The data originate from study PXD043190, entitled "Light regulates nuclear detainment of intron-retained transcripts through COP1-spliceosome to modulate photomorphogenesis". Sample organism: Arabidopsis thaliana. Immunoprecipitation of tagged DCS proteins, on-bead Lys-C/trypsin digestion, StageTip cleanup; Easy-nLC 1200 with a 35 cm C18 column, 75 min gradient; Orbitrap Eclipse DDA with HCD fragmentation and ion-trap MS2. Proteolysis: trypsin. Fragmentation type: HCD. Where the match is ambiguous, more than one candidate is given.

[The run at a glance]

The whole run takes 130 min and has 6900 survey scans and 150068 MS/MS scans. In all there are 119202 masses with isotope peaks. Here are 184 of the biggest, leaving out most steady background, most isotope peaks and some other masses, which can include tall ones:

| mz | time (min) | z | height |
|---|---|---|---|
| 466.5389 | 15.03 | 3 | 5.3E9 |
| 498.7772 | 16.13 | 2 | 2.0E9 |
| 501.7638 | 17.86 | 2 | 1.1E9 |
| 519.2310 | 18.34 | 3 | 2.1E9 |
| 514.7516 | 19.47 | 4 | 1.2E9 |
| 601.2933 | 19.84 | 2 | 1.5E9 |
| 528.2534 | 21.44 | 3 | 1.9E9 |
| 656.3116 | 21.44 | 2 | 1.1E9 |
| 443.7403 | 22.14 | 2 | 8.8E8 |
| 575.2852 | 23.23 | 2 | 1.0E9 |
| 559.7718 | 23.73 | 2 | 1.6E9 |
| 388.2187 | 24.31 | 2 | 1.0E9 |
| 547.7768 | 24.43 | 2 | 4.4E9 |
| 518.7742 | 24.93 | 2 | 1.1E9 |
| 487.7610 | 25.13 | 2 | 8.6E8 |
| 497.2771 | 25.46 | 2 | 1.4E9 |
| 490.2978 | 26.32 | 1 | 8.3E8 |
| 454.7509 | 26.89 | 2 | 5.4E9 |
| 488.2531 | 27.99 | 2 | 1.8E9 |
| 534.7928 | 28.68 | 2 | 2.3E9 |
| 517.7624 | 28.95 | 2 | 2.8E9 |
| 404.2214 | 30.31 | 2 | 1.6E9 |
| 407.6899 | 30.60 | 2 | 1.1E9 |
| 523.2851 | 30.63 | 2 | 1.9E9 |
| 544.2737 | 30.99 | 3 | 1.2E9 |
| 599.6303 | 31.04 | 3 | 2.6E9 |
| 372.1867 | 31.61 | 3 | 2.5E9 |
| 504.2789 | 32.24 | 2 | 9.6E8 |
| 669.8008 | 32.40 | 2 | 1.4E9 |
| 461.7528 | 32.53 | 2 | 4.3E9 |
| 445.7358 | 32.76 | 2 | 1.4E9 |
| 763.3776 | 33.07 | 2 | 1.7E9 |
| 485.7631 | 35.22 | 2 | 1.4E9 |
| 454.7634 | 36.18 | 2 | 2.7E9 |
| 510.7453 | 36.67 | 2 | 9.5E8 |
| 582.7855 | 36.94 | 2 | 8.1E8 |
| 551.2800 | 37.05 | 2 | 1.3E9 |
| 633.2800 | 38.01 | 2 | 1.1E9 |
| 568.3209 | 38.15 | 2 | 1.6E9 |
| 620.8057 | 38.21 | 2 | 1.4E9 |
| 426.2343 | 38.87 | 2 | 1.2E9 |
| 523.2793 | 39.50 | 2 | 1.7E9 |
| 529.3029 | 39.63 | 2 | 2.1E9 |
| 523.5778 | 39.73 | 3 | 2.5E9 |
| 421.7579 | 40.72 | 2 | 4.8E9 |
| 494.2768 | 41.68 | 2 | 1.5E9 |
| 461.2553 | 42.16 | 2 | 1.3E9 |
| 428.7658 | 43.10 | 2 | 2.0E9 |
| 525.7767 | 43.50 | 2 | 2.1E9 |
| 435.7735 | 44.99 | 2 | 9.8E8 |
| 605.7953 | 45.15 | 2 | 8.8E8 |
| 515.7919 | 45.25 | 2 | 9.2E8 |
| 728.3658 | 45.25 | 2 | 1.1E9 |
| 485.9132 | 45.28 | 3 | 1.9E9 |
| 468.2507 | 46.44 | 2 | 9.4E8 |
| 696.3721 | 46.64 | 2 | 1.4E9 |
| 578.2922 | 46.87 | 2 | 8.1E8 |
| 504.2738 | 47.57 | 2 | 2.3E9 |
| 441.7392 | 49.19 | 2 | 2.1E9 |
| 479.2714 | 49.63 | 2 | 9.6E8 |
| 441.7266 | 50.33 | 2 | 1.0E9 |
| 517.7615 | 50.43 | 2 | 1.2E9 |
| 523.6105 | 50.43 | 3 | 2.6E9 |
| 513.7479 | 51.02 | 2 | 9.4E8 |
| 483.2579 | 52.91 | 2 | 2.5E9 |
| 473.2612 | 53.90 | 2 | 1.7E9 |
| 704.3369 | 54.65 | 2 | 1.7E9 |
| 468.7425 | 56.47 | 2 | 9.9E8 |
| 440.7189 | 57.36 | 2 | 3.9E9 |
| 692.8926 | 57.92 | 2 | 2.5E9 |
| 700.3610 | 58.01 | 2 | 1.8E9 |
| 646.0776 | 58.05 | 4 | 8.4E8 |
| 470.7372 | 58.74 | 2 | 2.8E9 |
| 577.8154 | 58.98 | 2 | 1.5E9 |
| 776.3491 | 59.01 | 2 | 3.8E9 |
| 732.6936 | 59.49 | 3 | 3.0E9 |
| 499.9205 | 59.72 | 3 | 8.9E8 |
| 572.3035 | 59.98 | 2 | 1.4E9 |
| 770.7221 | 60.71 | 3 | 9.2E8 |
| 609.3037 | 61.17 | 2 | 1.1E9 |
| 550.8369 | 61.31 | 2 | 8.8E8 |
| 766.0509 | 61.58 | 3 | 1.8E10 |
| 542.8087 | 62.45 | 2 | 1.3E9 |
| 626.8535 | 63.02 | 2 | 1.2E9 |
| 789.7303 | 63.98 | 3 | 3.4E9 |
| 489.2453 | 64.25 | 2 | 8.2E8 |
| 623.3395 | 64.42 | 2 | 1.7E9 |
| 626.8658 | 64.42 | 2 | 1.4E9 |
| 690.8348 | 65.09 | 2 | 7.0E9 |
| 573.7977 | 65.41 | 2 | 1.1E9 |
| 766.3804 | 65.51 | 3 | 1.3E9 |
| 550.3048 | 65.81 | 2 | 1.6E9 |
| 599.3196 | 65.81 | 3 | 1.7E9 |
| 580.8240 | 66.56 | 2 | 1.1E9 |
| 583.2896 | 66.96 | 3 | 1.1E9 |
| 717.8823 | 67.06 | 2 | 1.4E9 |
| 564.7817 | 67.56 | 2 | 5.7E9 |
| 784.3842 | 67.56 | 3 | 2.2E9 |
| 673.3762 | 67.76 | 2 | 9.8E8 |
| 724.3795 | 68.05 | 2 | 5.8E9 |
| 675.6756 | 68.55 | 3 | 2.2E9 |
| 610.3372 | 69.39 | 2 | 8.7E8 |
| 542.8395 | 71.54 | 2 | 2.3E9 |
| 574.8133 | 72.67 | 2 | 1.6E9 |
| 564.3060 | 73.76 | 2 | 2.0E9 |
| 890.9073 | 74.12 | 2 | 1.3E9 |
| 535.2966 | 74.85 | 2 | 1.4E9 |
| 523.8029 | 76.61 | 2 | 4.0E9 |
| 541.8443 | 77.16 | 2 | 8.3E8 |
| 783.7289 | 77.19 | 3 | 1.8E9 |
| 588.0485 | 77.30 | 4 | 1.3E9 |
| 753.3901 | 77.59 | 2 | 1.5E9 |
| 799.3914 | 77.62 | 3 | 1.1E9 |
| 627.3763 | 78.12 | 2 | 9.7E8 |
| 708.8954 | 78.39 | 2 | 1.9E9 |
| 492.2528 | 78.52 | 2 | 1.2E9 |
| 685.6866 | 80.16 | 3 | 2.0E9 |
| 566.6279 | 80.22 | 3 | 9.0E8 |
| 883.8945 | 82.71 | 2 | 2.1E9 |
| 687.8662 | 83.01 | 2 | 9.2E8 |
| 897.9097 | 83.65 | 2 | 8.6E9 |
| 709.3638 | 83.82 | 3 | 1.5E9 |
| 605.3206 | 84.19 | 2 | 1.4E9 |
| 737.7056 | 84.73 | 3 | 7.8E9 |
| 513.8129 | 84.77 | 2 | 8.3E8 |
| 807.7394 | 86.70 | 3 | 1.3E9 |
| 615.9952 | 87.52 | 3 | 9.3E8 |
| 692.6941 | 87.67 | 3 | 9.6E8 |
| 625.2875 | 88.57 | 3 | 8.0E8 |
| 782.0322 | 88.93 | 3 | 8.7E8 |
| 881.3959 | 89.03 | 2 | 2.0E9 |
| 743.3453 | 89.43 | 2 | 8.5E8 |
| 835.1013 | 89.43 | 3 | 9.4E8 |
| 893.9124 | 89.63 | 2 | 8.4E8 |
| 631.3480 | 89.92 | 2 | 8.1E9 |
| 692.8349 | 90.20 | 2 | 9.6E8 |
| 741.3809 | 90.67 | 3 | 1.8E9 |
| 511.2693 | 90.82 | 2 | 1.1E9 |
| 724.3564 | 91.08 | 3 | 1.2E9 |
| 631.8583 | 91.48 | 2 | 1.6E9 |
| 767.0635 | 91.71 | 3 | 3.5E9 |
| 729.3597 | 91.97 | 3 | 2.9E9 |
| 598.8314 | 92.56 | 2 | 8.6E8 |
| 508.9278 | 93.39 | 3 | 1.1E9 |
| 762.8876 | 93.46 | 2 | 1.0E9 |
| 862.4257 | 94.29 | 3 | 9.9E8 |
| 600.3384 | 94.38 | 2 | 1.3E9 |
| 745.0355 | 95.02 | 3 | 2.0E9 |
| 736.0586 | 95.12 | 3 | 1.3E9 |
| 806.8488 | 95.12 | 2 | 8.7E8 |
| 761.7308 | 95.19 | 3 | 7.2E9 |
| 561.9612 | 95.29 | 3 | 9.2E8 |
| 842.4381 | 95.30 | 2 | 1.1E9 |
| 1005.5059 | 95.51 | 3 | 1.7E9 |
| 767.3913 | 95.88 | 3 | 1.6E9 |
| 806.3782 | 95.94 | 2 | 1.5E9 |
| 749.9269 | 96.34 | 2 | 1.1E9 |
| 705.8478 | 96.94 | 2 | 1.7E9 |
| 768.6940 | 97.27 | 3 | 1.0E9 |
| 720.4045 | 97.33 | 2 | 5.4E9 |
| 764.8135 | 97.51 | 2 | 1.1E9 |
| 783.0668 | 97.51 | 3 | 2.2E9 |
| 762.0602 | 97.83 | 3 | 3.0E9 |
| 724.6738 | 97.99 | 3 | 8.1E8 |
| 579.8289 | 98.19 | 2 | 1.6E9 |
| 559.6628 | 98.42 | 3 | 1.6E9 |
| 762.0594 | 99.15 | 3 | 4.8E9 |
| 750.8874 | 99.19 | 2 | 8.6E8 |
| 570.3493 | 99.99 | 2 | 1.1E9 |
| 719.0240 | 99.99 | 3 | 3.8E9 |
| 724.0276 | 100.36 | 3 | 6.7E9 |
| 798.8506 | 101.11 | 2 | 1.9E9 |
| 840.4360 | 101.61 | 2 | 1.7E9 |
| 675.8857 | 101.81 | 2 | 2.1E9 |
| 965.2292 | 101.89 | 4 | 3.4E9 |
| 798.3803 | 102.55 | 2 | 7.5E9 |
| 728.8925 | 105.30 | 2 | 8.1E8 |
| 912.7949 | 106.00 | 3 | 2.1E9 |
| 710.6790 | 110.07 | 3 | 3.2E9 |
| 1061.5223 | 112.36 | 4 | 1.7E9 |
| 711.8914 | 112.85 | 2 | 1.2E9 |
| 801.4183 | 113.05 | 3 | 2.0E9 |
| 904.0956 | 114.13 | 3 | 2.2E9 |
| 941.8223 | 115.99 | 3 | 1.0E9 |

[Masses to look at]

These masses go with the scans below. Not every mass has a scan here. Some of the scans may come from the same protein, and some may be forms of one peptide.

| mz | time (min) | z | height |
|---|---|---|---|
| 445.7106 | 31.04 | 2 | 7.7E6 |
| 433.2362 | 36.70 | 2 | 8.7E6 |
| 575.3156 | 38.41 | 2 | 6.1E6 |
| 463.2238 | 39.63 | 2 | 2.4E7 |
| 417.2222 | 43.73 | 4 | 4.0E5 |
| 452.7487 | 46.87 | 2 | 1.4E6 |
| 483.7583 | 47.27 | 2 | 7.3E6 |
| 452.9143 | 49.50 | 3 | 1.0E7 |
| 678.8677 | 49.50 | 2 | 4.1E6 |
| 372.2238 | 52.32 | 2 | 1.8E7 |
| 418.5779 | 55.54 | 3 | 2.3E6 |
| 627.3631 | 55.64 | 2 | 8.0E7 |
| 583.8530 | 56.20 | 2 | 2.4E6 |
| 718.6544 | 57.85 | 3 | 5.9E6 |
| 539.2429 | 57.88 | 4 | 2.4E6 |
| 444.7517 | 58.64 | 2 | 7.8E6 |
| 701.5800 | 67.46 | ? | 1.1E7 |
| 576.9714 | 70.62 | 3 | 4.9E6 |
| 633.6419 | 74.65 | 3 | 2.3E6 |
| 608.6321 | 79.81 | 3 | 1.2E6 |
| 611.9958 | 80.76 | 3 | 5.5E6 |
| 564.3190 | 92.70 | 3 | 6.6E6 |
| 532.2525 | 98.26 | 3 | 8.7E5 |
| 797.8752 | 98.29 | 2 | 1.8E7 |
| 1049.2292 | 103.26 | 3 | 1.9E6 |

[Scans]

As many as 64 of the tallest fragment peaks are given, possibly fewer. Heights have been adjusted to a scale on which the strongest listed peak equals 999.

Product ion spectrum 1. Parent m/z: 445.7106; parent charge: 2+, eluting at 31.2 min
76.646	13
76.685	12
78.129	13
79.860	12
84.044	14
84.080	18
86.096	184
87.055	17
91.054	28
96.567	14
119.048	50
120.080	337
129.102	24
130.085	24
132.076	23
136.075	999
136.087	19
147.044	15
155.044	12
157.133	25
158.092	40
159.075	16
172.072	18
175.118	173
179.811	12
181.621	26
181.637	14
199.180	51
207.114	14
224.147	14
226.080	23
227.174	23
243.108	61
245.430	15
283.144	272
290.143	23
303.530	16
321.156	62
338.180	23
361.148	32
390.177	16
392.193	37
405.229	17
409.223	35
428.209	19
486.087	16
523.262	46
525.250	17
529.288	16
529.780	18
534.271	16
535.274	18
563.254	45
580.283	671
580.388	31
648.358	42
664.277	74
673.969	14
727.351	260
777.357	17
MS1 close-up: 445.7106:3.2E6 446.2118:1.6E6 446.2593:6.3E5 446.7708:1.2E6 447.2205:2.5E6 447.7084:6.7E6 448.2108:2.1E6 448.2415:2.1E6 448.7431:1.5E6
Ion assignments: {"87.055": "imm N", "120.080": "imm F", "136.075": "imm Y", "158.092": "y1-NH3", "172.072": "GN internal", "175.118": "y1", "243.108": "GNA internal", "283.144": "a2", "321.156": "y2-NH3", "338.180": "y2", "390.177": "FGNA internal", "392.193": "y3-NH3", "409.223": "y3", "523.262": "y4", "563.254": "y5-NH3", "580.283": "y5", "727.351": "y6"}
Proposed sequence: YFGNAYR
Confidence: 99%

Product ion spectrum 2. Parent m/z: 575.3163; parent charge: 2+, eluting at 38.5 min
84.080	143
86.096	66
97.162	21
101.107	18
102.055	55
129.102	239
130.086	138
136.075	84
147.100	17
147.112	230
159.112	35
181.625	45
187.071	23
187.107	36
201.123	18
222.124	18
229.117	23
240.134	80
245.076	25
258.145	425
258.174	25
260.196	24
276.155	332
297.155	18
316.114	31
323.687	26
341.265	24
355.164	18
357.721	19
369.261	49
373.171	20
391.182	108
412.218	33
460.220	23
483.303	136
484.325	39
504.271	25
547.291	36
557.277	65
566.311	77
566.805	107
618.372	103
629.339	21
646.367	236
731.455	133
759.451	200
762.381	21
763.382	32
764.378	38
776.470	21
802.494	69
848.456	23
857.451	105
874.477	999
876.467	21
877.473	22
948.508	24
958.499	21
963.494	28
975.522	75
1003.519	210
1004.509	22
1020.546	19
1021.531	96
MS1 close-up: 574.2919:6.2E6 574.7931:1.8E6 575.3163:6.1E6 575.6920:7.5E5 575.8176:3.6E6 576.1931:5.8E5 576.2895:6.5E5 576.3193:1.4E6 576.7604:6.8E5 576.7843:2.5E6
Ion assignments: {"84.080": "imm K-NH3", "86.096": "imm L/I", "101.107": "imm K", "102.055": "imm E", "129.102": "y1-H2O", "130.086": "y1-NH3", "136.075": "imm Y", "147.112": "y1", "201.123": "LD-CO internal", "229.117": "LD internal", "245.076": "DE internal", "258.145": "y2-H2O", "276.155": "y2", "323.687": "b5^2", "341.265": "a3", "369.261": "b3", "373.171": "y3-H2O", "391.182": "y3", "483.303": "b4", "504.271": "y4", "566.311": "precursor-H2O^2", "566.805": "precursor-NH3^2", "618.372": "a5", "629.339": "b5-NH3", "646.367": "b5", "731.455": "a6", "759.451": "b6", "857.451": "b7-NH3", "874.477": "b7", "975.522": "y8-H2O", "1003.519": "b8"}
Proposed sequence: RLVNYLDEK
Confidence: 99%

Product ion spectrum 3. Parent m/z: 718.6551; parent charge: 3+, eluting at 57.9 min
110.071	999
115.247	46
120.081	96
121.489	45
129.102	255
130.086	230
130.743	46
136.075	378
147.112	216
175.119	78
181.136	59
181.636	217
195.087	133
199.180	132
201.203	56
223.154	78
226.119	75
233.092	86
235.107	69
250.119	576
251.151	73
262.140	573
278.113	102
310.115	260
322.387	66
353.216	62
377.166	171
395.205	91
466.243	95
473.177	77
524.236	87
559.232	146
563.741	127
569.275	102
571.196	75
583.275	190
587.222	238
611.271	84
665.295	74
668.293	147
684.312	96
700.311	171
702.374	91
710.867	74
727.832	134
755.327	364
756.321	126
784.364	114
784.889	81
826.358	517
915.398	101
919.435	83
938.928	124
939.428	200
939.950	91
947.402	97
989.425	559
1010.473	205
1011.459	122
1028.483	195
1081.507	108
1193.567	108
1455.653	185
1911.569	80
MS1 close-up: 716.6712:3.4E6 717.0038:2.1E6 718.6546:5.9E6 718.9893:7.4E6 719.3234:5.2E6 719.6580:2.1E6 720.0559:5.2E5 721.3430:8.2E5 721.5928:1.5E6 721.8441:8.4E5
Ion assignments: {"110.071": "imm H", "120.081": "imm F", "129.102": "y1-H2O", "130.086": "y1-NH3", "136.075": "imm Y", "147.112": "y1", "195.087": "GH internal", "223.154": "HI-CO internal", "235.107": "YA internal", "250.119": "a2", "251.151": "HI internal", "262.140": "y2", "278.113": "b2", "310.115": "DGH internal", "377.166": "y3", "395.205": "GSLH internal", "473.177": "YDGH internal", "524.236": "y4", "563.741": "y10^2", "583.275": "b11^2", "587.222": "b5", "611.271": "y5", "668.293": "y6", "700.311": "b6", "727.832": "y14^2", "755.327": "y7", "784.364": "y15^2", "826.358": "y8", "915.398": "b9", "938.928": "y18^2", "939.428": "y18^2 iso1", "989.425": "y9", "1010.473": "b10-H2O", "1011.459": "b10-NH3", "1028.483": "b10"}
Proposed sequence: NYDGHIAGSLHYASGSFDDK
Confidence: 99%

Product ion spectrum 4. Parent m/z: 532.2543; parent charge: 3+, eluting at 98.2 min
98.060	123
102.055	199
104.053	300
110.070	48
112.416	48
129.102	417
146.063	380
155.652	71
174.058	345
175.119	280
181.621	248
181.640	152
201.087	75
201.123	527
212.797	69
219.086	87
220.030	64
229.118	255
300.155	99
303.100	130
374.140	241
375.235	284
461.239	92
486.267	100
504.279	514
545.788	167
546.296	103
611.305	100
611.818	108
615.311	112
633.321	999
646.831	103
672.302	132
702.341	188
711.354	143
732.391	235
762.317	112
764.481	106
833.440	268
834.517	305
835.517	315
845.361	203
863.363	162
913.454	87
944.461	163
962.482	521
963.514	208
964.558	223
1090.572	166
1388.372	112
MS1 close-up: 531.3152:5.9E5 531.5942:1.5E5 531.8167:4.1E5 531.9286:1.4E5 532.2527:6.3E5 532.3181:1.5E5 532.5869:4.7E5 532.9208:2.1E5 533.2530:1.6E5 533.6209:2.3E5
Ion assignments: {"102.055": "imm E", "104.053": "imm M", "146.063": "a1", "174.058": "b1", "175.119": "y1", "201.087": "EA internal", "201.123": "TV internal", "229.118": "VE internal", "303.100": "b2", "374.140": "b3", "375.235": "y3", "486.267": "y4-H2O", "504.279": "y4", "545.788": "y9^2", "611.305": "y10^2", "615.311": "y5-H2O", "633.321": "y5", "646.831": "y11^2", "702.341": "y12-H2O^2", "711.354": "y12^2", "732.391": "y6", "762.317": "b6", "833.440": "y7", "845.361": "b7-H2O", "863.363": "b7", "944.461": "y8-H2O", "962.482": "y8", "1090.572": "y9"}
Proposed sequence: [Acetyl]-MEAMKETVEESLR
Confidence: 99%

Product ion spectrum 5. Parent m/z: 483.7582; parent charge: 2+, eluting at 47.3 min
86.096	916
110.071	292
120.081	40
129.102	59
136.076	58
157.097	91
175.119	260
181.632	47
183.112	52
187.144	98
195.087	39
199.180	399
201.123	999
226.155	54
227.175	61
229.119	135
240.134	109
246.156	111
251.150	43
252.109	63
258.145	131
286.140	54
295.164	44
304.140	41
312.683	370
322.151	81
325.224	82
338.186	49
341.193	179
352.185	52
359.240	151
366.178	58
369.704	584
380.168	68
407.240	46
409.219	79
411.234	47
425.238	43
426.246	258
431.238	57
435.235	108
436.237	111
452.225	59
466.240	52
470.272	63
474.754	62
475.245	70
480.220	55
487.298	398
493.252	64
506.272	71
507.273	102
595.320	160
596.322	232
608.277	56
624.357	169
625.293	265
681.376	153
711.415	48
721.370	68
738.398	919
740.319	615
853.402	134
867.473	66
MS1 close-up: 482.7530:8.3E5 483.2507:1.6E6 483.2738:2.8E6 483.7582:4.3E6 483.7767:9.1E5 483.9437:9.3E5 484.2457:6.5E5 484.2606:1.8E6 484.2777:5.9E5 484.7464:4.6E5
Ion assignments: {"86.096": "imm L/I", "110.071": "imm H", "175.119": "y1", "195.087": "GH internal", "201.123": "a2", "229.119": "b2", "246.156": "y2", "252.109": "GGH internal", "258.145": "a3", "286.140": "b3", "312.683": "y5^2", "341.193": "y6^2", "359.240": "y3", "369.704": "y7^2", "380.168": "GGHQ internal", "426.246": "y8^2", "452.225": "a5", "470.272": "y4-NH3", "474.754": "precursor-H2O^2", "475.245": "precursor-NH3^2", "480.220": "b5", "487.298": "y4", "608.277": "b6", "624.357": "y5", "681.376": "y6", "738.398": "y7"}
Proposed sequence: DLGGHQIAR
Confidence: 99%

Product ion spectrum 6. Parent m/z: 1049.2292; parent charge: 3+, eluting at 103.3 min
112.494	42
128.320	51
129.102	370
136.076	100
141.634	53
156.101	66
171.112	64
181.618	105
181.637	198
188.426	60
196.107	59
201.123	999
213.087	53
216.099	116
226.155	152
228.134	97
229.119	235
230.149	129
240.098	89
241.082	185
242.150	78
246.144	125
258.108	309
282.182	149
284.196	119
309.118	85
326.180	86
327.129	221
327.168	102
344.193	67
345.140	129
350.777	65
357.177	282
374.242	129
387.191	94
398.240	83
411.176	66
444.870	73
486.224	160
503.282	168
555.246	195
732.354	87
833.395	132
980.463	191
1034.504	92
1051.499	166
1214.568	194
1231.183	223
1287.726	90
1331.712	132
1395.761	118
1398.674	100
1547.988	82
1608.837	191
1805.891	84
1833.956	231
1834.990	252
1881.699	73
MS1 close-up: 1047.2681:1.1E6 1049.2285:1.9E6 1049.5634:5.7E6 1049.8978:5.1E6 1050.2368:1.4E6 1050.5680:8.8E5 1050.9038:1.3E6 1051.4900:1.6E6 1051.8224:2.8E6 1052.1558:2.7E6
Ion assignments: {"129.102": "y1-H2O", "136.076": "imm Y", "171.112": "IG internal", "201.123": "a2", "216.099": "NT internal", "226.155": "KP internal", "228.134": "IN internal", "229.119": "b2", "230.149": "TK internal", "240.098": "QE-H2O internal", "242.150": "IQ internal", "258.108": "QE internal", "282.182": "PLA internal", "284.196": "IGI internal", "326.180": "NTK-H2O internal", "327.129": "QES-H2O internal", "344.193": "NTK internal", "345.140": "QES internal", "357.177": "b3", "374.242": "y3", "398.240": "GIIN internal", "486.224": "b4", "503.282": "y4", "555.246": "b5-H2O", "732.354": "y6", "833.395": "y7", "980.463": "y8", "1051.499": "y9", "1214.568": "y10", "1398.674": "y12", "1608.837": "y14", "1833.956": "y16"}
Proposed sequence: DIQESIGIINTKPKPLAIYAFTNDENLK
Confidence: 90%

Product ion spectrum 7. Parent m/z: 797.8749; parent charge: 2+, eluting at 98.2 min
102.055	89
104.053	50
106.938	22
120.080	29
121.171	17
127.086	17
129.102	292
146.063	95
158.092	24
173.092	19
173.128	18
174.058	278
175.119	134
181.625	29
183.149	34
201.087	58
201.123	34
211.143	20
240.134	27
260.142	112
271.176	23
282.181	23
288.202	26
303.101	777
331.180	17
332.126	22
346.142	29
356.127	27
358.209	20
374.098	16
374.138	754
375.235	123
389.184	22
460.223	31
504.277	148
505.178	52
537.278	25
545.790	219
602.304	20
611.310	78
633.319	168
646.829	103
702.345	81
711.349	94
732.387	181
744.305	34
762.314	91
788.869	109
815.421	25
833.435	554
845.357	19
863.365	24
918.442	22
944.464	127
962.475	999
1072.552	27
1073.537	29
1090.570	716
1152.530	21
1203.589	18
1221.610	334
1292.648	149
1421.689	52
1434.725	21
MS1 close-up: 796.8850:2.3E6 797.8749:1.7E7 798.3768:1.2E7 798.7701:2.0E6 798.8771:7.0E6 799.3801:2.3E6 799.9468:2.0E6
The same neutral mass as scan 4, in a different charge state and at about the same time. Recurring here: that scan's y6, y7, y8, y9, y9^2, y10^2, y11^2 and y12^2.
Ion assignments: {"102.055": "imm E", "104.053": "imm M", "146.063": "a1", "158.092": "y1-NH3", "173.092": "EA-CO internal", "173.128": "TV-CO internal", "174.058": "b1", "175.119": "y1", "201.087": "EA internal", "201.123": "TV internal", "260.142": "MK internal", "271.176": "y2-NH3", "288.202": "y2", "303.101": "b2", "331.180": "AMK internal", "332.126": "EAM internal", "346.142": "a3", "356.127": "b3-H2O", "358.209": "y3-NH3", "374.138": "b3", "375.235": "y3", "389.184": "MKE internal", "460.223": "EAMK internal", "504.277": "y4", "505.178": "b4", "537.278": "y9-NH3^2", "545.790": "y9^2", "602.304": "y10-H2O^2", "611.310": "y10^2", "633.319": "y5", "646.829": "y11^2", "702.345": "y12-H2O^2", "711.349": "y12^2", "732.387": "y6", "744.305": "b6-H2O", "762.314": "b6", "788.869": "precursor-H2O^2", "815.421": "y7-H2O", "833.435": "y7", "845.357": "b7-H2O", "863.365": "b7", "944.464": "y8-H2O", "962.475": "y8", "1072.552": "y9-H2O", "1073.537": "y9-NH3", "1090.570": "y9", "1221.610": "y10", "1292.648": "y11", "1421.689": "y12"}
Proposed sequence: [Acetyl]-MEAMKETVEESLR
Confidence: 99%

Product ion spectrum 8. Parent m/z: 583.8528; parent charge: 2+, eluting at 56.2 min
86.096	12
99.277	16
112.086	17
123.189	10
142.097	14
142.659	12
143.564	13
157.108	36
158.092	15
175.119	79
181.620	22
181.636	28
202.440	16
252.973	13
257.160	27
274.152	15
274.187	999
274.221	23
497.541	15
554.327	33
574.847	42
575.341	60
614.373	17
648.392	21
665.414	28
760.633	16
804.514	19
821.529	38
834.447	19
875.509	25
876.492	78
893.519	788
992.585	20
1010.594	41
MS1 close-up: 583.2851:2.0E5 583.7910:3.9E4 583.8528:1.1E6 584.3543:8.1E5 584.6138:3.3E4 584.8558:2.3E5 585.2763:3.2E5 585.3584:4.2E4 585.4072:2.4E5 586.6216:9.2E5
Ion assignments: {"86.096": "imm L/I", "112.086": "imm R-NH3", "157.108": "y1-H2O", "158.092": "y1-NH3", "175.119": "y1", "257.160": "y2-NH3", "274.187": "y2", "574.847": "precursor-H2O^2", "575.341": "precursor-NH3^2", "665.414": "b6", "875.509": "b8-H2O", "876.492": "b8-NH3", "893.519": "b8", "992.585": "b9", "1010.594": "y9"}
Proposed sequence: RPNIAIIDVR
Confidence: 90%

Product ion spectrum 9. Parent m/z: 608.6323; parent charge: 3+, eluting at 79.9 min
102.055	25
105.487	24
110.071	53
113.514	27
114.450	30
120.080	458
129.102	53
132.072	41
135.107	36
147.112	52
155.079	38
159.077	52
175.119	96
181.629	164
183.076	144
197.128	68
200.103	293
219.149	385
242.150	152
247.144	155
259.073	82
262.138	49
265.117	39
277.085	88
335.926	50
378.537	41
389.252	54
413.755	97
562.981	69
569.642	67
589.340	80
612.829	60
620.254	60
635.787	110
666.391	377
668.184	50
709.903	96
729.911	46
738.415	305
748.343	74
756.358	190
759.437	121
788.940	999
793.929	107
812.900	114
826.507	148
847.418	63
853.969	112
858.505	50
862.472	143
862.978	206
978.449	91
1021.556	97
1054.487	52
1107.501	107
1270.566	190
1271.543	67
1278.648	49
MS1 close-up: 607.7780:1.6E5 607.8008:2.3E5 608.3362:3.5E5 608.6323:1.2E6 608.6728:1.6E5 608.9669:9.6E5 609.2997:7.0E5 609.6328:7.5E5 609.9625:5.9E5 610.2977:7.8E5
Ion assignments: {"102.055": "imm E", "129.102": "y1-H2O", "147.112": "y1", "183.076": "b2-NH3", "200.103": "b2", "242.150": "IGA internal", "262.138": "y2", "620.254": "y5", "635.787": "y10^2", "748.343": "y6", "756.358": "y13^2", "812.900": "y14^2", "847.418": "y7", "978.449": "y8", "1107.501": "y9", "1270.566": "y10"}
Proposed sequence: AQIGAIYEMVKDNEDK
Confidence: 99%

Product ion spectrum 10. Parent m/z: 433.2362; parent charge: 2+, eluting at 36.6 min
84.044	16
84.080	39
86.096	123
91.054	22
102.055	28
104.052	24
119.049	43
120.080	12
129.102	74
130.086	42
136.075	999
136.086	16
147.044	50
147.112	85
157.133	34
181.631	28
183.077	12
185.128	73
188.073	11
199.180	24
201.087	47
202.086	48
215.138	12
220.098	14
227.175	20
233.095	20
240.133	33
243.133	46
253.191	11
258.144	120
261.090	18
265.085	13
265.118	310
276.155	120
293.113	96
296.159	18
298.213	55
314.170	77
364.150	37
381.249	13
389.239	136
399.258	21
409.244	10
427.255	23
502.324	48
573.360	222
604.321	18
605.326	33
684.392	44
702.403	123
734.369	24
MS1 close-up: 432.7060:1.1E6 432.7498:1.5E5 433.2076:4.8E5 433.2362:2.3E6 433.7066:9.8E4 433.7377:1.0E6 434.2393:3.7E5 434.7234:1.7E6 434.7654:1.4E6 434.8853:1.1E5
Ion assignments: {"84.044": "imm E-H2O", "84.080": "imm K-NH3", "86.096": "imm L/I", "102.055": "imm E", "129.102": "y1-H2O", "130.086": "y1-NH3", "136.075": "imm Y", "147.112": "y1", "157.133": "AL-CO internal", "183.077": "EA-H2O internal", "185.128": "AL internal", "199.180": "LL-CO internal", "201.087": "EA internal", "215.138": "LE-CO internal", "227.175": "LL internal", "243.133": "LE internal", "258.144": "y2-H2O", "265.118": "a2", "276.155": "y2", "293.113": "b2", "296.159": "EAL-H2O internal", "298.213": "ALL internal", "314.170": "EAL internal", "364.150": "b3", "389.239": "y3", "427.255": "EALL internal", "502.324": "y4", "573.360": "y5", "684.392": "y6-H2O", "702.403": "y6"}
Proposed sequence: YEALLEK
Confidence: 99%

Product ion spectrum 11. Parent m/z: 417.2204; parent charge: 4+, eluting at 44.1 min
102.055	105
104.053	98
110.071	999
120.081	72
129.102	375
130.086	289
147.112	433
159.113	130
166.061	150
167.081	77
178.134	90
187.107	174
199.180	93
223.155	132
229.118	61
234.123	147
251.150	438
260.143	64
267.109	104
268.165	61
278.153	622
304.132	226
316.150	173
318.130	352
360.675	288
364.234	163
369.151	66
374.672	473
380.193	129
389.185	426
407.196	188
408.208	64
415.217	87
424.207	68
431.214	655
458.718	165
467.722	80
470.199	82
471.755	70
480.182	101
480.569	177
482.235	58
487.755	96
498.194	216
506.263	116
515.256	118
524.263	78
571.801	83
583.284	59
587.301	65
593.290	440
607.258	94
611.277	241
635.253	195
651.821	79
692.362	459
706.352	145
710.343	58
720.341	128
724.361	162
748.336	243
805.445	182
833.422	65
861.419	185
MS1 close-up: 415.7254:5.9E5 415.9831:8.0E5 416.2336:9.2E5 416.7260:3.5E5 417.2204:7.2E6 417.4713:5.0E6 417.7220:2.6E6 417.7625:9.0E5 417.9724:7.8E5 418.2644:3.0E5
Ion assignments: {"102.055": "imm E", "104.053": "imm M", "110.071": "imm H", "129.102": "y1-H2O", "130.086": "y1-NH3", "147.112": "y1", "159.113": "VS-CO internal", "187.107": "VS internal", "199.180": "a2", "223.155": "LH-CO internal", "229.118": "VE internal", "251.150": "LH internal", "260.143": "y2-H2O", "267.109": "HE internal", "278.153": "y2", "316.150": "SVE internal", "364.234": "b3", "369.151": "SSGH internal", "380.193": "LHE internal", "389.185": "y3-H2O", "407.196": "y3", "415.217": "VSVE internal", "431.214": "b8^2", "471.755": "y8^2", "480.569": "y13^3", "487.755": "b9^2", "506.263": "y4", "571.801": "b11-H2O^2", "587.301": "y11^2", "593.290": "y5", "651.821": "y12^2", "692.362": "y6", "706.352": "b7-H2O", "720.341": "y13^2", "724.361": "b7", "805.445": "y7", "833.422": "a8", "861.419": "b8"}
Proposed sequence: LLHESSGHIVSVEMK
Confidence: 99%

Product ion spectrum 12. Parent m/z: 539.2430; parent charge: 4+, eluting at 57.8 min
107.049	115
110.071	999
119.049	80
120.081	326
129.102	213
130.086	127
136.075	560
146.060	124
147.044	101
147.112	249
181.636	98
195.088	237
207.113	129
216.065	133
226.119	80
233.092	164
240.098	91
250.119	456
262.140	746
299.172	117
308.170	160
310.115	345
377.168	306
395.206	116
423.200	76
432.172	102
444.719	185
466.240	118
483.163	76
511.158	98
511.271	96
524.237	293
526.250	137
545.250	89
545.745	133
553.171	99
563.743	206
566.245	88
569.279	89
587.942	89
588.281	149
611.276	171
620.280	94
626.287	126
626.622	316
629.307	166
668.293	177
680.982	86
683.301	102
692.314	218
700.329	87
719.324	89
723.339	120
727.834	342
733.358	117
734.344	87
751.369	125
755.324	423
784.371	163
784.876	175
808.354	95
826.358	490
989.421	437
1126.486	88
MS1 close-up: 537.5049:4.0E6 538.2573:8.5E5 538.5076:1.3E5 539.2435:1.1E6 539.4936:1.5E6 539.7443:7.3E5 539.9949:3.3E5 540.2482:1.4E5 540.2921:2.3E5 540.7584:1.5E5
Same neutral mass as scan 3, in a different charge state and at about the same time. Recurring here: scan 3's y5, y6, y7, y8, y9, y10^2, y14^2 and y15^2.
Ion assignments: {"110.071": "imm H", "120.081": "imm F", "129.102": "y1-H2O", "130.086": "y1-NH3", "136.075": "imm Y", "147.112": "y1", "195.088": "GH internal", "250.119": "a2", "262.140": "y2", "308.170": "GHI internal", "310.115": "DGH internal", "377.168": "y3", "395.206": "GSLH internal", "423.200": "DGHI internal", "524.237": "y4", "563.743": "y10^2", "587.942": "y17^3", "588.281": "y17^3 iso1", "611.276": "y5", "620.280": "y11^2", "626.287": "y18^3", "668.293": "y6", "683.301": "y13-H2O^2", "692.314": "y13^2", "700.329": "b13^2", "719.324": "y14-NH3^2", "727.834": "y14^2", "755.324": "y7", "784.371": "y15^2", "784.876": "y15^2 iso1", "808.354": "y8-H2O", "826.358": "y8", "989.421": "y9", "1126.486": "y10"}
Proposed sequence: NYDGHIAGSLHYASGSFDDK
Confidence: 99%

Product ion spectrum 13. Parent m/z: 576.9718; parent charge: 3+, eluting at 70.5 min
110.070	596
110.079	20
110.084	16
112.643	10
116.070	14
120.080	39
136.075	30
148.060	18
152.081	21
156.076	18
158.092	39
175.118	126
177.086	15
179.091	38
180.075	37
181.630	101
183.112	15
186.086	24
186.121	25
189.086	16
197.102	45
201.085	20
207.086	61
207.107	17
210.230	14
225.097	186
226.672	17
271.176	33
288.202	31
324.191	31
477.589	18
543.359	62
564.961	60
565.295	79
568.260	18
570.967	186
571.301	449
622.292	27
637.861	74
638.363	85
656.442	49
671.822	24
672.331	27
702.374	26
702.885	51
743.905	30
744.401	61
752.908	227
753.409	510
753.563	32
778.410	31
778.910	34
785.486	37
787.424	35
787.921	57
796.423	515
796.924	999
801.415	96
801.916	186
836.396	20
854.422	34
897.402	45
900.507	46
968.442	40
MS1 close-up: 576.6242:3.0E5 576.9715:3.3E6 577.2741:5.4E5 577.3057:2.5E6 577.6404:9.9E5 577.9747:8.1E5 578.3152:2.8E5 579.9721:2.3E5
Ion assignments: {"110.070": "imm H", "120.080": "imm F", "158.092": "y1-NH3", "175.118": "y1", "189.086": "ST internal", "197.102": "a2", "201.085": "EA internal", "207.086": "b2-H2O", "225.097": "b2", "271.176": "y2-NH3", "288.202": "y2", "543.359": "y5", "570.967": "precursor-H2O^3", "571.301": "precursor-NH3^3", "622.292": "b11^2", "637.861": "y11^2", "638.363": "y11^2 iso1", "656.442": "y6", "671.822": "b12^2", "702.374": "y12^2", "743.905": "y13-H2O^2", "744.401": "y13-NH3^2", "752.908": "y13^2", "785.486": "y7", "787.424": "y14-H2O^2", "787.921": "y14-NH3^2", "796.423": "y14^2", "900.507": "y8"}
Proposed sequence: HSTEAFRDELGVVLR
Confidence: 99%

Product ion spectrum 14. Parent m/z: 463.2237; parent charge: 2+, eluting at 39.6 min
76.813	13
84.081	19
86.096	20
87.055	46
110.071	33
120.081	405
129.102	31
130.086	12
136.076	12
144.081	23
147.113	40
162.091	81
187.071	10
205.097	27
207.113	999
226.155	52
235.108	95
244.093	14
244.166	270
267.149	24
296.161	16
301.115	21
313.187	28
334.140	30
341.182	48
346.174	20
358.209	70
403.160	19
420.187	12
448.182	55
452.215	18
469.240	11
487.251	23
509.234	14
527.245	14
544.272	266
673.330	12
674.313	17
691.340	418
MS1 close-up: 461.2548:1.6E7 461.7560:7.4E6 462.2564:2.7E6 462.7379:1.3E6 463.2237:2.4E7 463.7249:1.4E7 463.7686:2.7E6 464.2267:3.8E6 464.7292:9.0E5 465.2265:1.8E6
Ion assignments: {"84.081": "imm K-NH3", "87.055": "imm N", "120.081": "imm F", "129.102": "y1-H2O", "130.086": "y1-NH3", "147.113": "y1", "187.071": "GE internal", "205.097": "FG internal", "207.113": "a2", "226.155": "y2-H2O", "235.108": "b2", "244.093": "EN internal", "244.166": "y2", "301.115": "GEN internal", "334.140": "FGE internal", "341.182": "y3-NH3", "346.174": "y6^2", "358.209": "y3", "448.182": "FGEN internal", "469.240": "y4-H2O", "487.251": "y4", "527.245": "y5-NH3", "544.272": "y5", "673.330": "y6-H2O", "674.313": "y6-NH3", "691.340": "y6"}
Proposed sequence: SFFGENPK
Confidence: 99%

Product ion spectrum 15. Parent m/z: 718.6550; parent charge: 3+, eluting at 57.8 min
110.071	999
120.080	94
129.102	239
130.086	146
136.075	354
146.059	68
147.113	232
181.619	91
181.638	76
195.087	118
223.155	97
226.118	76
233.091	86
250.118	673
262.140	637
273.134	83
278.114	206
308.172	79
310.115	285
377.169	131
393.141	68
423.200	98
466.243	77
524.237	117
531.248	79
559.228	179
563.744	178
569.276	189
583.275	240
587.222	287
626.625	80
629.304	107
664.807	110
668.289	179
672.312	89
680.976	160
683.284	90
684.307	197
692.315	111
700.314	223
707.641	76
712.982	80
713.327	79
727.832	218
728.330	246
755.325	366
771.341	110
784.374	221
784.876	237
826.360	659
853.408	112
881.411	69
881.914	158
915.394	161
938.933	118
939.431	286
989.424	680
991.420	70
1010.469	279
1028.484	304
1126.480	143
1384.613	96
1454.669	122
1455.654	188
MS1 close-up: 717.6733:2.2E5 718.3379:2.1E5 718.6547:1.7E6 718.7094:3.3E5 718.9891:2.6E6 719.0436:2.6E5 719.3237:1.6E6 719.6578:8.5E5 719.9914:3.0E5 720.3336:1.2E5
The same neutral mass as scan 12, in a different charge state and at about the same time. Recurring here: that scan's y7, y8, y9, y10, y10^2, y13^2, y14^2 and y15^2.
Ion assignments: {"110.071": "imm H", "120.080": "imm F", "129.102": "y1-H2O", "130.086": "y1-NH3", "136.075": "imm Y", "147.113": "y1", "195.087": "GH internal", "250.118": "a2", "262.140": "y2", "278.114": "b2", "308.172": "GHI internal", "310.115": "DGH internal", "377.169": "y3", "393.141": "b3", "423.200": "DGHI internal", "524.237": "y4", "559.228": "a5", "563.744": "y10^2", "583.275": "b11^2", "587.222": "b5", "664.807": "b12^2", "668.289": "y6", "672.312": "a6", "683.284": "b6-NH3", "692.315": "y13^2", "700.314": "b6", "712.982": "precursor-NH3^3", "727.832": "y14^2", "728.330": "y14^2 iso1", "755.325": "y7", "771.341": "b7", "784.374": "y15^2", "784.876": "y15^2 iso1", "826.360": "y8", "881.411": "y17^2", "915.394": "b9", "938.933": "y18^2", "989.424": "y9", "1010.469": "b10-H2O", "1028.484": "b10", "1126.480": "y10", "1454.669": "y14"}
Proposed sequence: NYDGHIAGSLHYASGSFDDK
Confidence: 99%

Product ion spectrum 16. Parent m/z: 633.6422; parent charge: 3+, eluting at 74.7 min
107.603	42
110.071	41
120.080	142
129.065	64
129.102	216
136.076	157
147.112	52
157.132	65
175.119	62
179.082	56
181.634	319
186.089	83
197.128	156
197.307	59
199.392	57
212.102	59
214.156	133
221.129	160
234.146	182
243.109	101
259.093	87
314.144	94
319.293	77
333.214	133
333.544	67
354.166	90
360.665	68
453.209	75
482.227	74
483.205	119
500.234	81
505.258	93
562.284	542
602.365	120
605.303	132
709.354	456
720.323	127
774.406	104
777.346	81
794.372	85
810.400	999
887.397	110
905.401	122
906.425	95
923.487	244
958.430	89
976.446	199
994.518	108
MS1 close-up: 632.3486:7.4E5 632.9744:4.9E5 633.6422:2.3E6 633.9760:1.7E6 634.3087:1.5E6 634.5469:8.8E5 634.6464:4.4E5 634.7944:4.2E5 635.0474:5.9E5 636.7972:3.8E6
Ion assignments: {"120.080": "imm F", "129.102": "y1-H2O", "136.076": "imm Y", "147.112": "y1", "186.089": "GQ internal", "214.156": "a2", "234.146": "y2", "243.109": "GGQ internal", "259.093": "EE internal", "314.144": "GGQA internal", "333.214": "y3", "354.166": "b3-NH3", "482.227": "b4-H2O", "483.205": "b4-NH3", "500.234": "b4", "505.258": "y5", "562.284": "y6", "709.354": "y7", "720.323": "b6", "777.346": "b7", "810.400": "y8", "887.397": "b8-H2O", "905.401": "b8", "923.487": "y9", "958.430": "b9-H2O", "976.446": "b9", "994.518": "y10"}
Proposed sequence: QIEEYGGQAITFGGDVSK
Confidence: 99%

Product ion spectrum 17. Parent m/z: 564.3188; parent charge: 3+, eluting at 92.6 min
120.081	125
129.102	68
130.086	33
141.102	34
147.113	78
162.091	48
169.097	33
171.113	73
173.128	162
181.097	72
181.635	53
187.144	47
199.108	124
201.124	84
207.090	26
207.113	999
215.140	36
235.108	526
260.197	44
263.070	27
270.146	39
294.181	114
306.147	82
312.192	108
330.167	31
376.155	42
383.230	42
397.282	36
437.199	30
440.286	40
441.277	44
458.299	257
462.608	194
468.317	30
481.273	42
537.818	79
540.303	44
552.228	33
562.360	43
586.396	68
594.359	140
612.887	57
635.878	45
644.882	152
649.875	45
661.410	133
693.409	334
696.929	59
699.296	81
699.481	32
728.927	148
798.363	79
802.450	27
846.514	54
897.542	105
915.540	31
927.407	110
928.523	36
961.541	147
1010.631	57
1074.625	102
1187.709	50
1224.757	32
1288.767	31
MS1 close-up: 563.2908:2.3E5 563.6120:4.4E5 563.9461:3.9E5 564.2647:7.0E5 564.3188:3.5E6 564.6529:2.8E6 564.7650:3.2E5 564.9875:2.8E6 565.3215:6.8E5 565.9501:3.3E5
Ion assignments: {"120.081": "imm F", "129.102": "y1-H2O", "130.086": "y1-NH3", "141.102": "AP-CO internal", "147.113": "y1", "169.097": "AP internal", "171.113": "PT-CO internal", "181.097": "PT-H2O internal", "187.144": "TL-CO internal", "199.108": "PT internal", "207.113": "a2", "215.140": "TL internal", "235.108": "b2", "260.197": "y2", "263.070": "DM[Oxidation] internal", "270.146": "APT internal", "294.181": "PTL-H2O internal", "306.147": "b3", "312.192": "PTL internal", "376.155": "IDM[Oxidation] internal", "383.230": "APTL internal", "440.286": "y4-H2O", "441.277": "y4-NH3", "458.299": "y4", "462.608": "y12^3", "481.273": "y8^2", "537.818": "y9^2", "540.303": "PTLID internal", "562.360": "y10-CH4SO^2", "586.396": "y5", "594.359": "y10^2", "612.887": "y11-CH4SO^2", "635.878": "y11-H2O^2", "644.882": "y11^2", "661.410": "y12-CH4SO^2", "693.409": "y12^2", "696.929": "y13-CH4SO^2", "699.481": "y6", "728.927": "y13^2", "846.514": "y7", "897.542": "y8-CH4SO", "961.541": "y8", "1010.631": "y9-CH4SO", "1074.625": "y9", "1187.709": "y10", "1224.757": "y11-CH4SO", "1288.767": "y11"}
Proposed sequence: SFAPTLIDM[Oxidation]LKPTIK
Confidence: 99%

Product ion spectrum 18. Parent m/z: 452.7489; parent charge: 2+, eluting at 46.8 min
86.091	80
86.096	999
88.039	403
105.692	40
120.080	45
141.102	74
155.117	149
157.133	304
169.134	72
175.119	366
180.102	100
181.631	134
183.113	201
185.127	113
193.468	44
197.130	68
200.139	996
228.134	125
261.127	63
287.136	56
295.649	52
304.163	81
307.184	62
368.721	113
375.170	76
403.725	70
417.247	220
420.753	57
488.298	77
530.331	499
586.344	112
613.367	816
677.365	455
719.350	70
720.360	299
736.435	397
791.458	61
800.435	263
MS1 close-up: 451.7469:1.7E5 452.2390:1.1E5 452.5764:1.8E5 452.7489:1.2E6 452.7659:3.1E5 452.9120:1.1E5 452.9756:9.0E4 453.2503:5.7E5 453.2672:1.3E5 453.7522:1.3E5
Ion assignments: {"86.096": "imm L/I", "175.119": "y1", "200.139": "a2", "228.134": "b2", "261.127": "IM[Oxidation] internal", "287.136": "y2-NH3", "304.163": "y2", "375.170": "b3", "417.247": "y3", "420.753": "precursor-CH4SO^2", "530.331": "y4", "613.367": "y5-CH4SO", "677.365": "y5"}
Proposed sequence: NIM[Oxidation]ILER
Confidence: 99%

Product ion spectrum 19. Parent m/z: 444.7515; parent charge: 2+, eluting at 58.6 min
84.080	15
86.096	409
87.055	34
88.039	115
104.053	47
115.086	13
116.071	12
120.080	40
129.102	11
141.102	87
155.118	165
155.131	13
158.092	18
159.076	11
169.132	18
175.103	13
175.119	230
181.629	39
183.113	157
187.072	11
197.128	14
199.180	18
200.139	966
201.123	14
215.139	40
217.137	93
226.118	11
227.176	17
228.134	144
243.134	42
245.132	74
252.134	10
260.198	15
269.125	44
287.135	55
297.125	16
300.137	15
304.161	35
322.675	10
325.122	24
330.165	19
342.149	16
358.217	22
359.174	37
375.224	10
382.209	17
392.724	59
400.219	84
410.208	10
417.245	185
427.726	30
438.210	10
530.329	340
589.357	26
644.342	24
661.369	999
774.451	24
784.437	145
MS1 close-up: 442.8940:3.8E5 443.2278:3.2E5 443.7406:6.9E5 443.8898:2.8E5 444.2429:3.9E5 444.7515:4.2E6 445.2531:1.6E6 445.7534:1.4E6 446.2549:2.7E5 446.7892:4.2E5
Against scan 18, this peptide measures about 15.99 Da lighter. Recurring here: that scan's b2, y1, y2, y3 and y4. Moved by the same mass: that scan's b3 to 359.174, y5 to 661.369.
Ion assignments: {"86.096": "imm L/I", "87.055": "a1", "104.053": "imm M", "158.092": "y1-NH3", "175.119": "y1", "199.180": "IL-CO internal", "200.139": "a2", "215.139": "LE-CO internal", "217.137": "IM-CO internal", "227.176": "IL internal", "228.134": "b2", "243.134": "LE internal", "245.132": "IM internal", "287.135": "y2-NH3", "304.161": "y2", "322.675": "y5-NH3^2", "342.149": "b3-NH3", "358.217": "IMI internal", "359.174": "b3", "400.219": "y3-NH3", "417.245": "y3", "530.329": "y4", "644.342": "y5-NH3", "661.369": "y5", "774.451": "y6"}
Proposed sequence: NIMILER
Confidence: 99%

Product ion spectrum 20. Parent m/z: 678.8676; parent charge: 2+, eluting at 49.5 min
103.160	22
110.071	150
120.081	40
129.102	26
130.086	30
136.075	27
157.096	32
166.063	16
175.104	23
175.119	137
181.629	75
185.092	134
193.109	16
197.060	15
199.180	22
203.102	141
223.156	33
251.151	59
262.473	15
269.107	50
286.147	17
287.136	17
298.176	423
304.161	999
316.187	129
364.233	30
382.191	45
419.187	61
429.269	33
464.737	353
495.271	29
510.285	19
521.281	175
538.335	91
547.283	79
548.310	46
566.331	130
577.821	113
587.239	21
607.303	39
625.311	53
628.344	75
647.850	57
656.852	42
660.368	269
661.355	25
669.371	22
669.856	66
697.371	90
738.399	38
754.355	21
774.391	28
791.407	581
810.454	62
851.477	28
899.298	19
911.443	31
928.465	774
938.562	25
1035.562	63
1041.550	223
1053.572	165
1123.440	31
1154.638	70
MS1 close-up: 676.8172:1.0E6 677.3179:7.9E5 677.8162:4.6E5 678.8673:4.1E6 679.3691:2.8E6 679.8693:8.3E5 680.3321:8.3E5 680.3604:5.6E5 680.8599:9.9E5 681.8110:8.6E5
Ion assignments: {"110.071": "imm H", "175.119": "y1", "185.092": "b2-H2O", "203.102": "b2", "223.156": "LH-CO internal", "251.151": "LH internal", "269.107": "HM internal", "286.147": "y2-H2O", "287.136": "y2-NH3", "298.176": "b3-H2O", "304.161": "y2", "316.187": "b3", "364.233": "LLH internal", "382.191": "LHM internal", "419.187": "y3", "429.269": "b4", "464.737": "y7^2", "495.271": "LLHM internal", "510.285": "HMLK internal", "521.281": "y8^2", "538.335": "a5", "547.283": "y4", "566.331": "b5", "577.821": "y9^2", "628.344": "y10^2", "660.368": "y5", "669.371": "a6", "697.371": "b6", "791.407": "y6", "810.454": "b7", "911.443": "y7-NH3", "928.465": "y7", "1035.562": "b9-H2O", "1041.550": "y8", "1053.572": "b9", "1154.638": "y9"}
Proposed sequence: TTLLHMLKDER
Confidence: 99%

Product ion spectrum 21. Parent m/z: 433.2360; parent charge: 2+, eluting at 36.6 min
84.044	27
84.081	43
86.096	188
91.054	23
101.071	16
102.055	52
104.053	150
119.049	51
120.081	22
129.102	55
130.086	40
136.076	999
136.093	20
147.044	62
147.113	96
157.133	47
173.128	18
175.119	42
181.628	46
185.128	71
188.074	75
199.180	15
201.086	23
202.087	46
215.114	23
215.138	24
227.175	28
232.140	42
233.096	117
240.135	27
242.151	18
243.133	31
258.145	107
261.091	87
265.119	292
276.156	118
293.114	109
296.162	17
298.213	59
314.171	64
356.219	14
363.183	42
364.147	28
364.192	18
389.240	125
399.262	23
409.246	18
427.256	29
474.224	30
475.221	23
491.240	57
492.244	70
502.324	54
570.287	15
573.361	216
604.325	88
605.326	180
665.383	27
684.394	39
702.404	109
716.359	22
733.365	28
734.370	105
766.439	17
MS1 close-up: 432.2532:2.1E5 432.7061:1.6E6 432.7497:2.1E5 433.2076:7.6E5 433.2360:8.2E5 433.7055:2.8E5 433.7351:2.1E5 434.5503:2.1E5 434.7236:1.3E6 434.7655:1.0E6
The same precursor as scan 10 and at about the same time. Recurring here: scan 10's b2, b3, y1, y2, y3, y4, y5 and y6.
Ion assignments: {"84.044": "imm E-H2O", "84.081": "imm K-NH3", "86.096": "imm L/I", "102.055": "imm E", "129.102": "y1-H2O", "130.086": "y1-NH3", "136.076": "imm Y", "147.113": "y1", "157.133": "AL-CO internal", "185.128": "AL internal", "199.180": "LL-CO internal", "201.086": "EA internal", "215.138": "LE-CO internal", "227.175": "LL internal", "243.133": "LE internal", "258.145": "y2-H2O", "265.119": "a2", "276.156": "y2", "293.114": "b2", "296.162": "EAL-H2O internal", "298.213": "ALL internal", "314.171": "EAL internal", "356.219": "LLE internal", "364.147": "b3", "389.240": "y3", "427.256": "EALL internal", "502.324": "y4", "573.361": "y5", "684.394": "y6-H2O", "702.404": "y6"}
Proposed sequence: YEALLEK
Confidence: 99%
Probable co-eluting peptide: MELQMGR (2+, m/z 432.71): y1 175.119, y2 232.140, b2 261.091, y3 363.183, y4 491.240, y5 604.325, y6 733.365

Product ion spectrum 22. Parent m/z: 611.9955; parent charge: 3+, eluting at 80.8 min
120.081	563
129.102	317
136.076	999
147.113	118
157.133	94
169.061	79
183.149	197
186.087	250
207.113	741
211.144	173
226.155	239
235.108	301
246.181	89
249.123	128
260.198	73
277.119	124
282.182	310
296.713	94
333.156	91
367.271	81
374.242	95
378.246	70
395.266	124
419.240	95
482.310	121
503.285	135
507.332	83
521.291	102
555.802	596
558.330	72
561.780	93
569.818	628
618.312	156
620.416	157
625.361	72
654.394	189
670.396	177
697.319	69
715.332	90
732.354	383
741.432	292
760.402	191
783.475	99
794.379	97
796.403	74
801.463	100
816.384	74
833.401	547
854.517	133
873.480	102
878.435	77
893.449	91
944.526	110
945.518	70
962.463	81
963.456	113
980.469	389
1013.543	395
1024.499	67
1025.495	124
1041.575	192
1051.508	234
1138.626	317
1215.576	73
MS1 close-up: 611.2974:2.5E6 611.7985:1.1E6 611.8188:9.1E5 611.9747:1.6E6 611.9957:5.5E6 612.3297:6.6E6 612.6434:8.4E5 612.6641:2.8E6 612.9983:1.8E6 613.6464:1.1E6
Relative to scan 6, the neutral mass is about 1311.70 Da lighter. Recurring here: scan 6's y3, y4, y6, y7, y8 and y9.
Ion assignments: {"120.081": "imm F", "129.102": "y1-H2O", "136.076": "imm Y", "147.113": "y1", "226.155": "b2", "260.198": "y2", "282.182": "PLA internal", "374.242": "y3", "395.266": "PLAI internal", "503.285": "y4", "507.332": "b5", "558.330": "PLAIY internal", "618.312": "y5", "620.416": "b6", "715.332": "y6-NH3", "732.354": "y6", "783.475": "b7", "796.403": "y14-NH3^2", "816.384": "y7-NH3", "833.401": "y7", "854.517": "b8", "962.463": "y8-H2O", "980.469": "y8", "1051.508": "y9"}
Proposed sequence: PKPLAIYAFTNDENLK
Confidence: 99%

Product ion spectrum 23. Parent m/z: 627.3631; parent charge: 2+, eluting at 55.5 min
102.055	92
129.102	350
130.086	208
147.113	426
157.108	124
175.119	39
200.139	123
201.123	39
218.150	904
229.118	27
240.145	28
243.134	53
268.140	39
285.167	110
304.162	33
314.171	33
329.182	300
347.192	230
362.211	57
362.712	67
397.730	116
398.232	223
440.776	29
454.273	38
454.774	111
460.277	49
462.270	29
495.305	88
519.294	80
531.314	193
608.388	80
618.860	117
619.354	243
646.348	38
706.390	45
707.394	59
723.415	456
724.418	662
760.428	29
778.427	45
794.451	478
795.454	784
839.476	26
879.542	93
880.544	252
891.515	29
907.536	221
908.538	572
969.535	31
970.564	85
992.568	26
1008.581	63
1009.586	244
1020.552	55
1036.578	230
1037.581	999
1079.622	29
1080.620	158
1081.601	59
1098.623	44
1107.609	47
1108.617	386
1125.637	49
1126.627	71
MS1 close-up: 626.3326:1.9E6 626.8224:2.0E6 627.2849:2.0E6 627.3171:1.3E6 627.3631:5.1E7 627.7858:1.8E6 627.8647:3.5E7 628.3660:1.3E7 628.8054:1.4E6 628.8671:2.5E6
Ion assignments: {"102.055": "imm E", "129.102": "y1-H2O", "130.086": "y1-NH3", "147.113": "y1", "200.139": "y2-H2O", "201.123": "y2-NH3", "218.150": "y2", "243.134": "IE internal", "314.171": "AIE internal", "329.182": "y3-H2O", "347.192": "y3", "362.211": "b7^2", "362.712": "y7-NH3^2", "397.730": "b8^2", "398.232": "y8-NH3^2", "454.273": "b9^2", "460.277": "y4", "531.314": "y5", "706.390": "b7-NH3", "723.415": "b7", "724.418": "y7-NH3", "794.451": "b8", "795.454": "y8-NH3", "879.542": "a9", "907.536": "b9", "1008.581": "a10", "1036.578": "b10", "1079.622": "a11", "1107.609": "b11"}
Proposed sequence: SRTPAPIAIEAK
Confidence: 90%

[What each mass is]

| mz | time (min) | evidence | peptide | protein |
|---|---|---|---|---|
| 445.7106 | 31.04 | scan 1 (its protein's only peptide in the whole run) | YFGNAYR | hypothetical protein (A0A7G2EL77) (rests on one peptide) |
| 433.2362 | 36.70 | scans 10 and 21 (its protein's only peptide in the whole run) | YEALLEK | Uncharacterized protein (A0A178WM32) (rests on one peptide) |
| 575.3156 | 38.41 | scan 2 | RLVNYLDEK | CDC25 |
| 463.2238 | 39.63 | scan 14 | SFFGENPK | ALDH3F1 |
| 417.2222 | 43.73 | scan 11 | LLHESSGHIVSVEMK | SMD3A |
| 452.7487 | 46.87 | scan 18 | NIM[Oxidation]ILER | CDC25 |
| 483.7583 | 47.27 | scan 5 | DLGGHQIAR | SAR1A (or a close relative) |
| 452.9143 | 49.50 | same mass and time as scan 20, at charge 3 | TTLLHMLKDER | SAR1A (or a close relative) |
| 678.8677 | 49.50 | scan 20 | TTLLHMLKDER | SAR1A (or a close relative) |
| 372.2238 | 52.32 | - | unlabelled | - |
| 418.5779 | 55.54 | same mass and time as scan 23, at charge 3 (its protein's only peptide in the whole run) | SRTPAPIAIEAK | hypothetical protein (A0A7G2EB58) (rests on one peptide) |
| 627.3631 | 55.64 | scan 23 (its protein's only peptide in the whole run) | SRTPAPIAIEAK | hypothetical protein (A0A7G2EB58) (rests on one peptide) |
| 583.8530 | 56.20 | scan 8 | RPNIAIIDVR | CDC25 |
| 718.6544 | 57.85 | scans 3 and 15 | NYDGHIAGSLHYASGSFDDK | CDC25 |
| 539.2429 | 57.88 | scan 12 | NYDGHIAGSLHYASGSFDDK | CDC25 |
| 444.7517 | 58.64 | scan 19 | NIMILER | CDC25 |
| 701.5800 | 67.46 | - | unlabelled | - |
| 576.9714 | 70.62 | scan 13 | HSTEAFRDELGVVLR | ALDH3F1 |
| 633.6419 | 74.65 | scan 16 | QIEEYGGQAITFGGDVSK | At1g24360 |
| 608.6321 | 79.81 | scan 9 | AQIGAIYEMVKDNEDK | ALDH3F1 |
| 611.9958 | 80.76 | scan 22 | PKPLAIYAFTNDENLK | ALDH3F1 |
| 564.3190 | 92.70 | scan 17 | SFAPTLIDM[Oxidation]LKPTIK | ALDH3F1 |
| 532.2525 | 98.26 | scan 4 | [Acetyl]-MEAMKETVEESLR | ALDH3F1 |
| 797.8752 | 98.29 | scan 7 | [Acetyl]-MEAMKETVEESLR | ALDH3F1 |
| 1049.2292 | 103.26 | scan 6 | DIQESIGIINTKPKPLAIYAFTNDENLK | ALDH3F1 |

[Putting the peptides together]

- Scans 2, 3, 8, 12, 15, 18 and 19: 4 peptides of Dual specificity phosphatase Cdc25 (CDC25, Q8GY31). These scans cover residues 35-44, 49-68, 99-107 and 115-121 of its 146 residues.
- Scans 4, 6, 7, 9, 13, 14, 17 and 22: 7 peptides of Aldehyde dehydrogenase family 3 member F1 (ALDH3F1, Q70E96). These scans cover residues 1-13, 32-47, 59-73, 263-285 and 359-386 of its 484 residues.
- Scans 5 and 20: 2 peptides of Small COPII coat GTPase SAR1A (SAR1A, O04834). These scans cover residues 34-44 and 70-78 of its 193 residues. Each could also come from a close relative.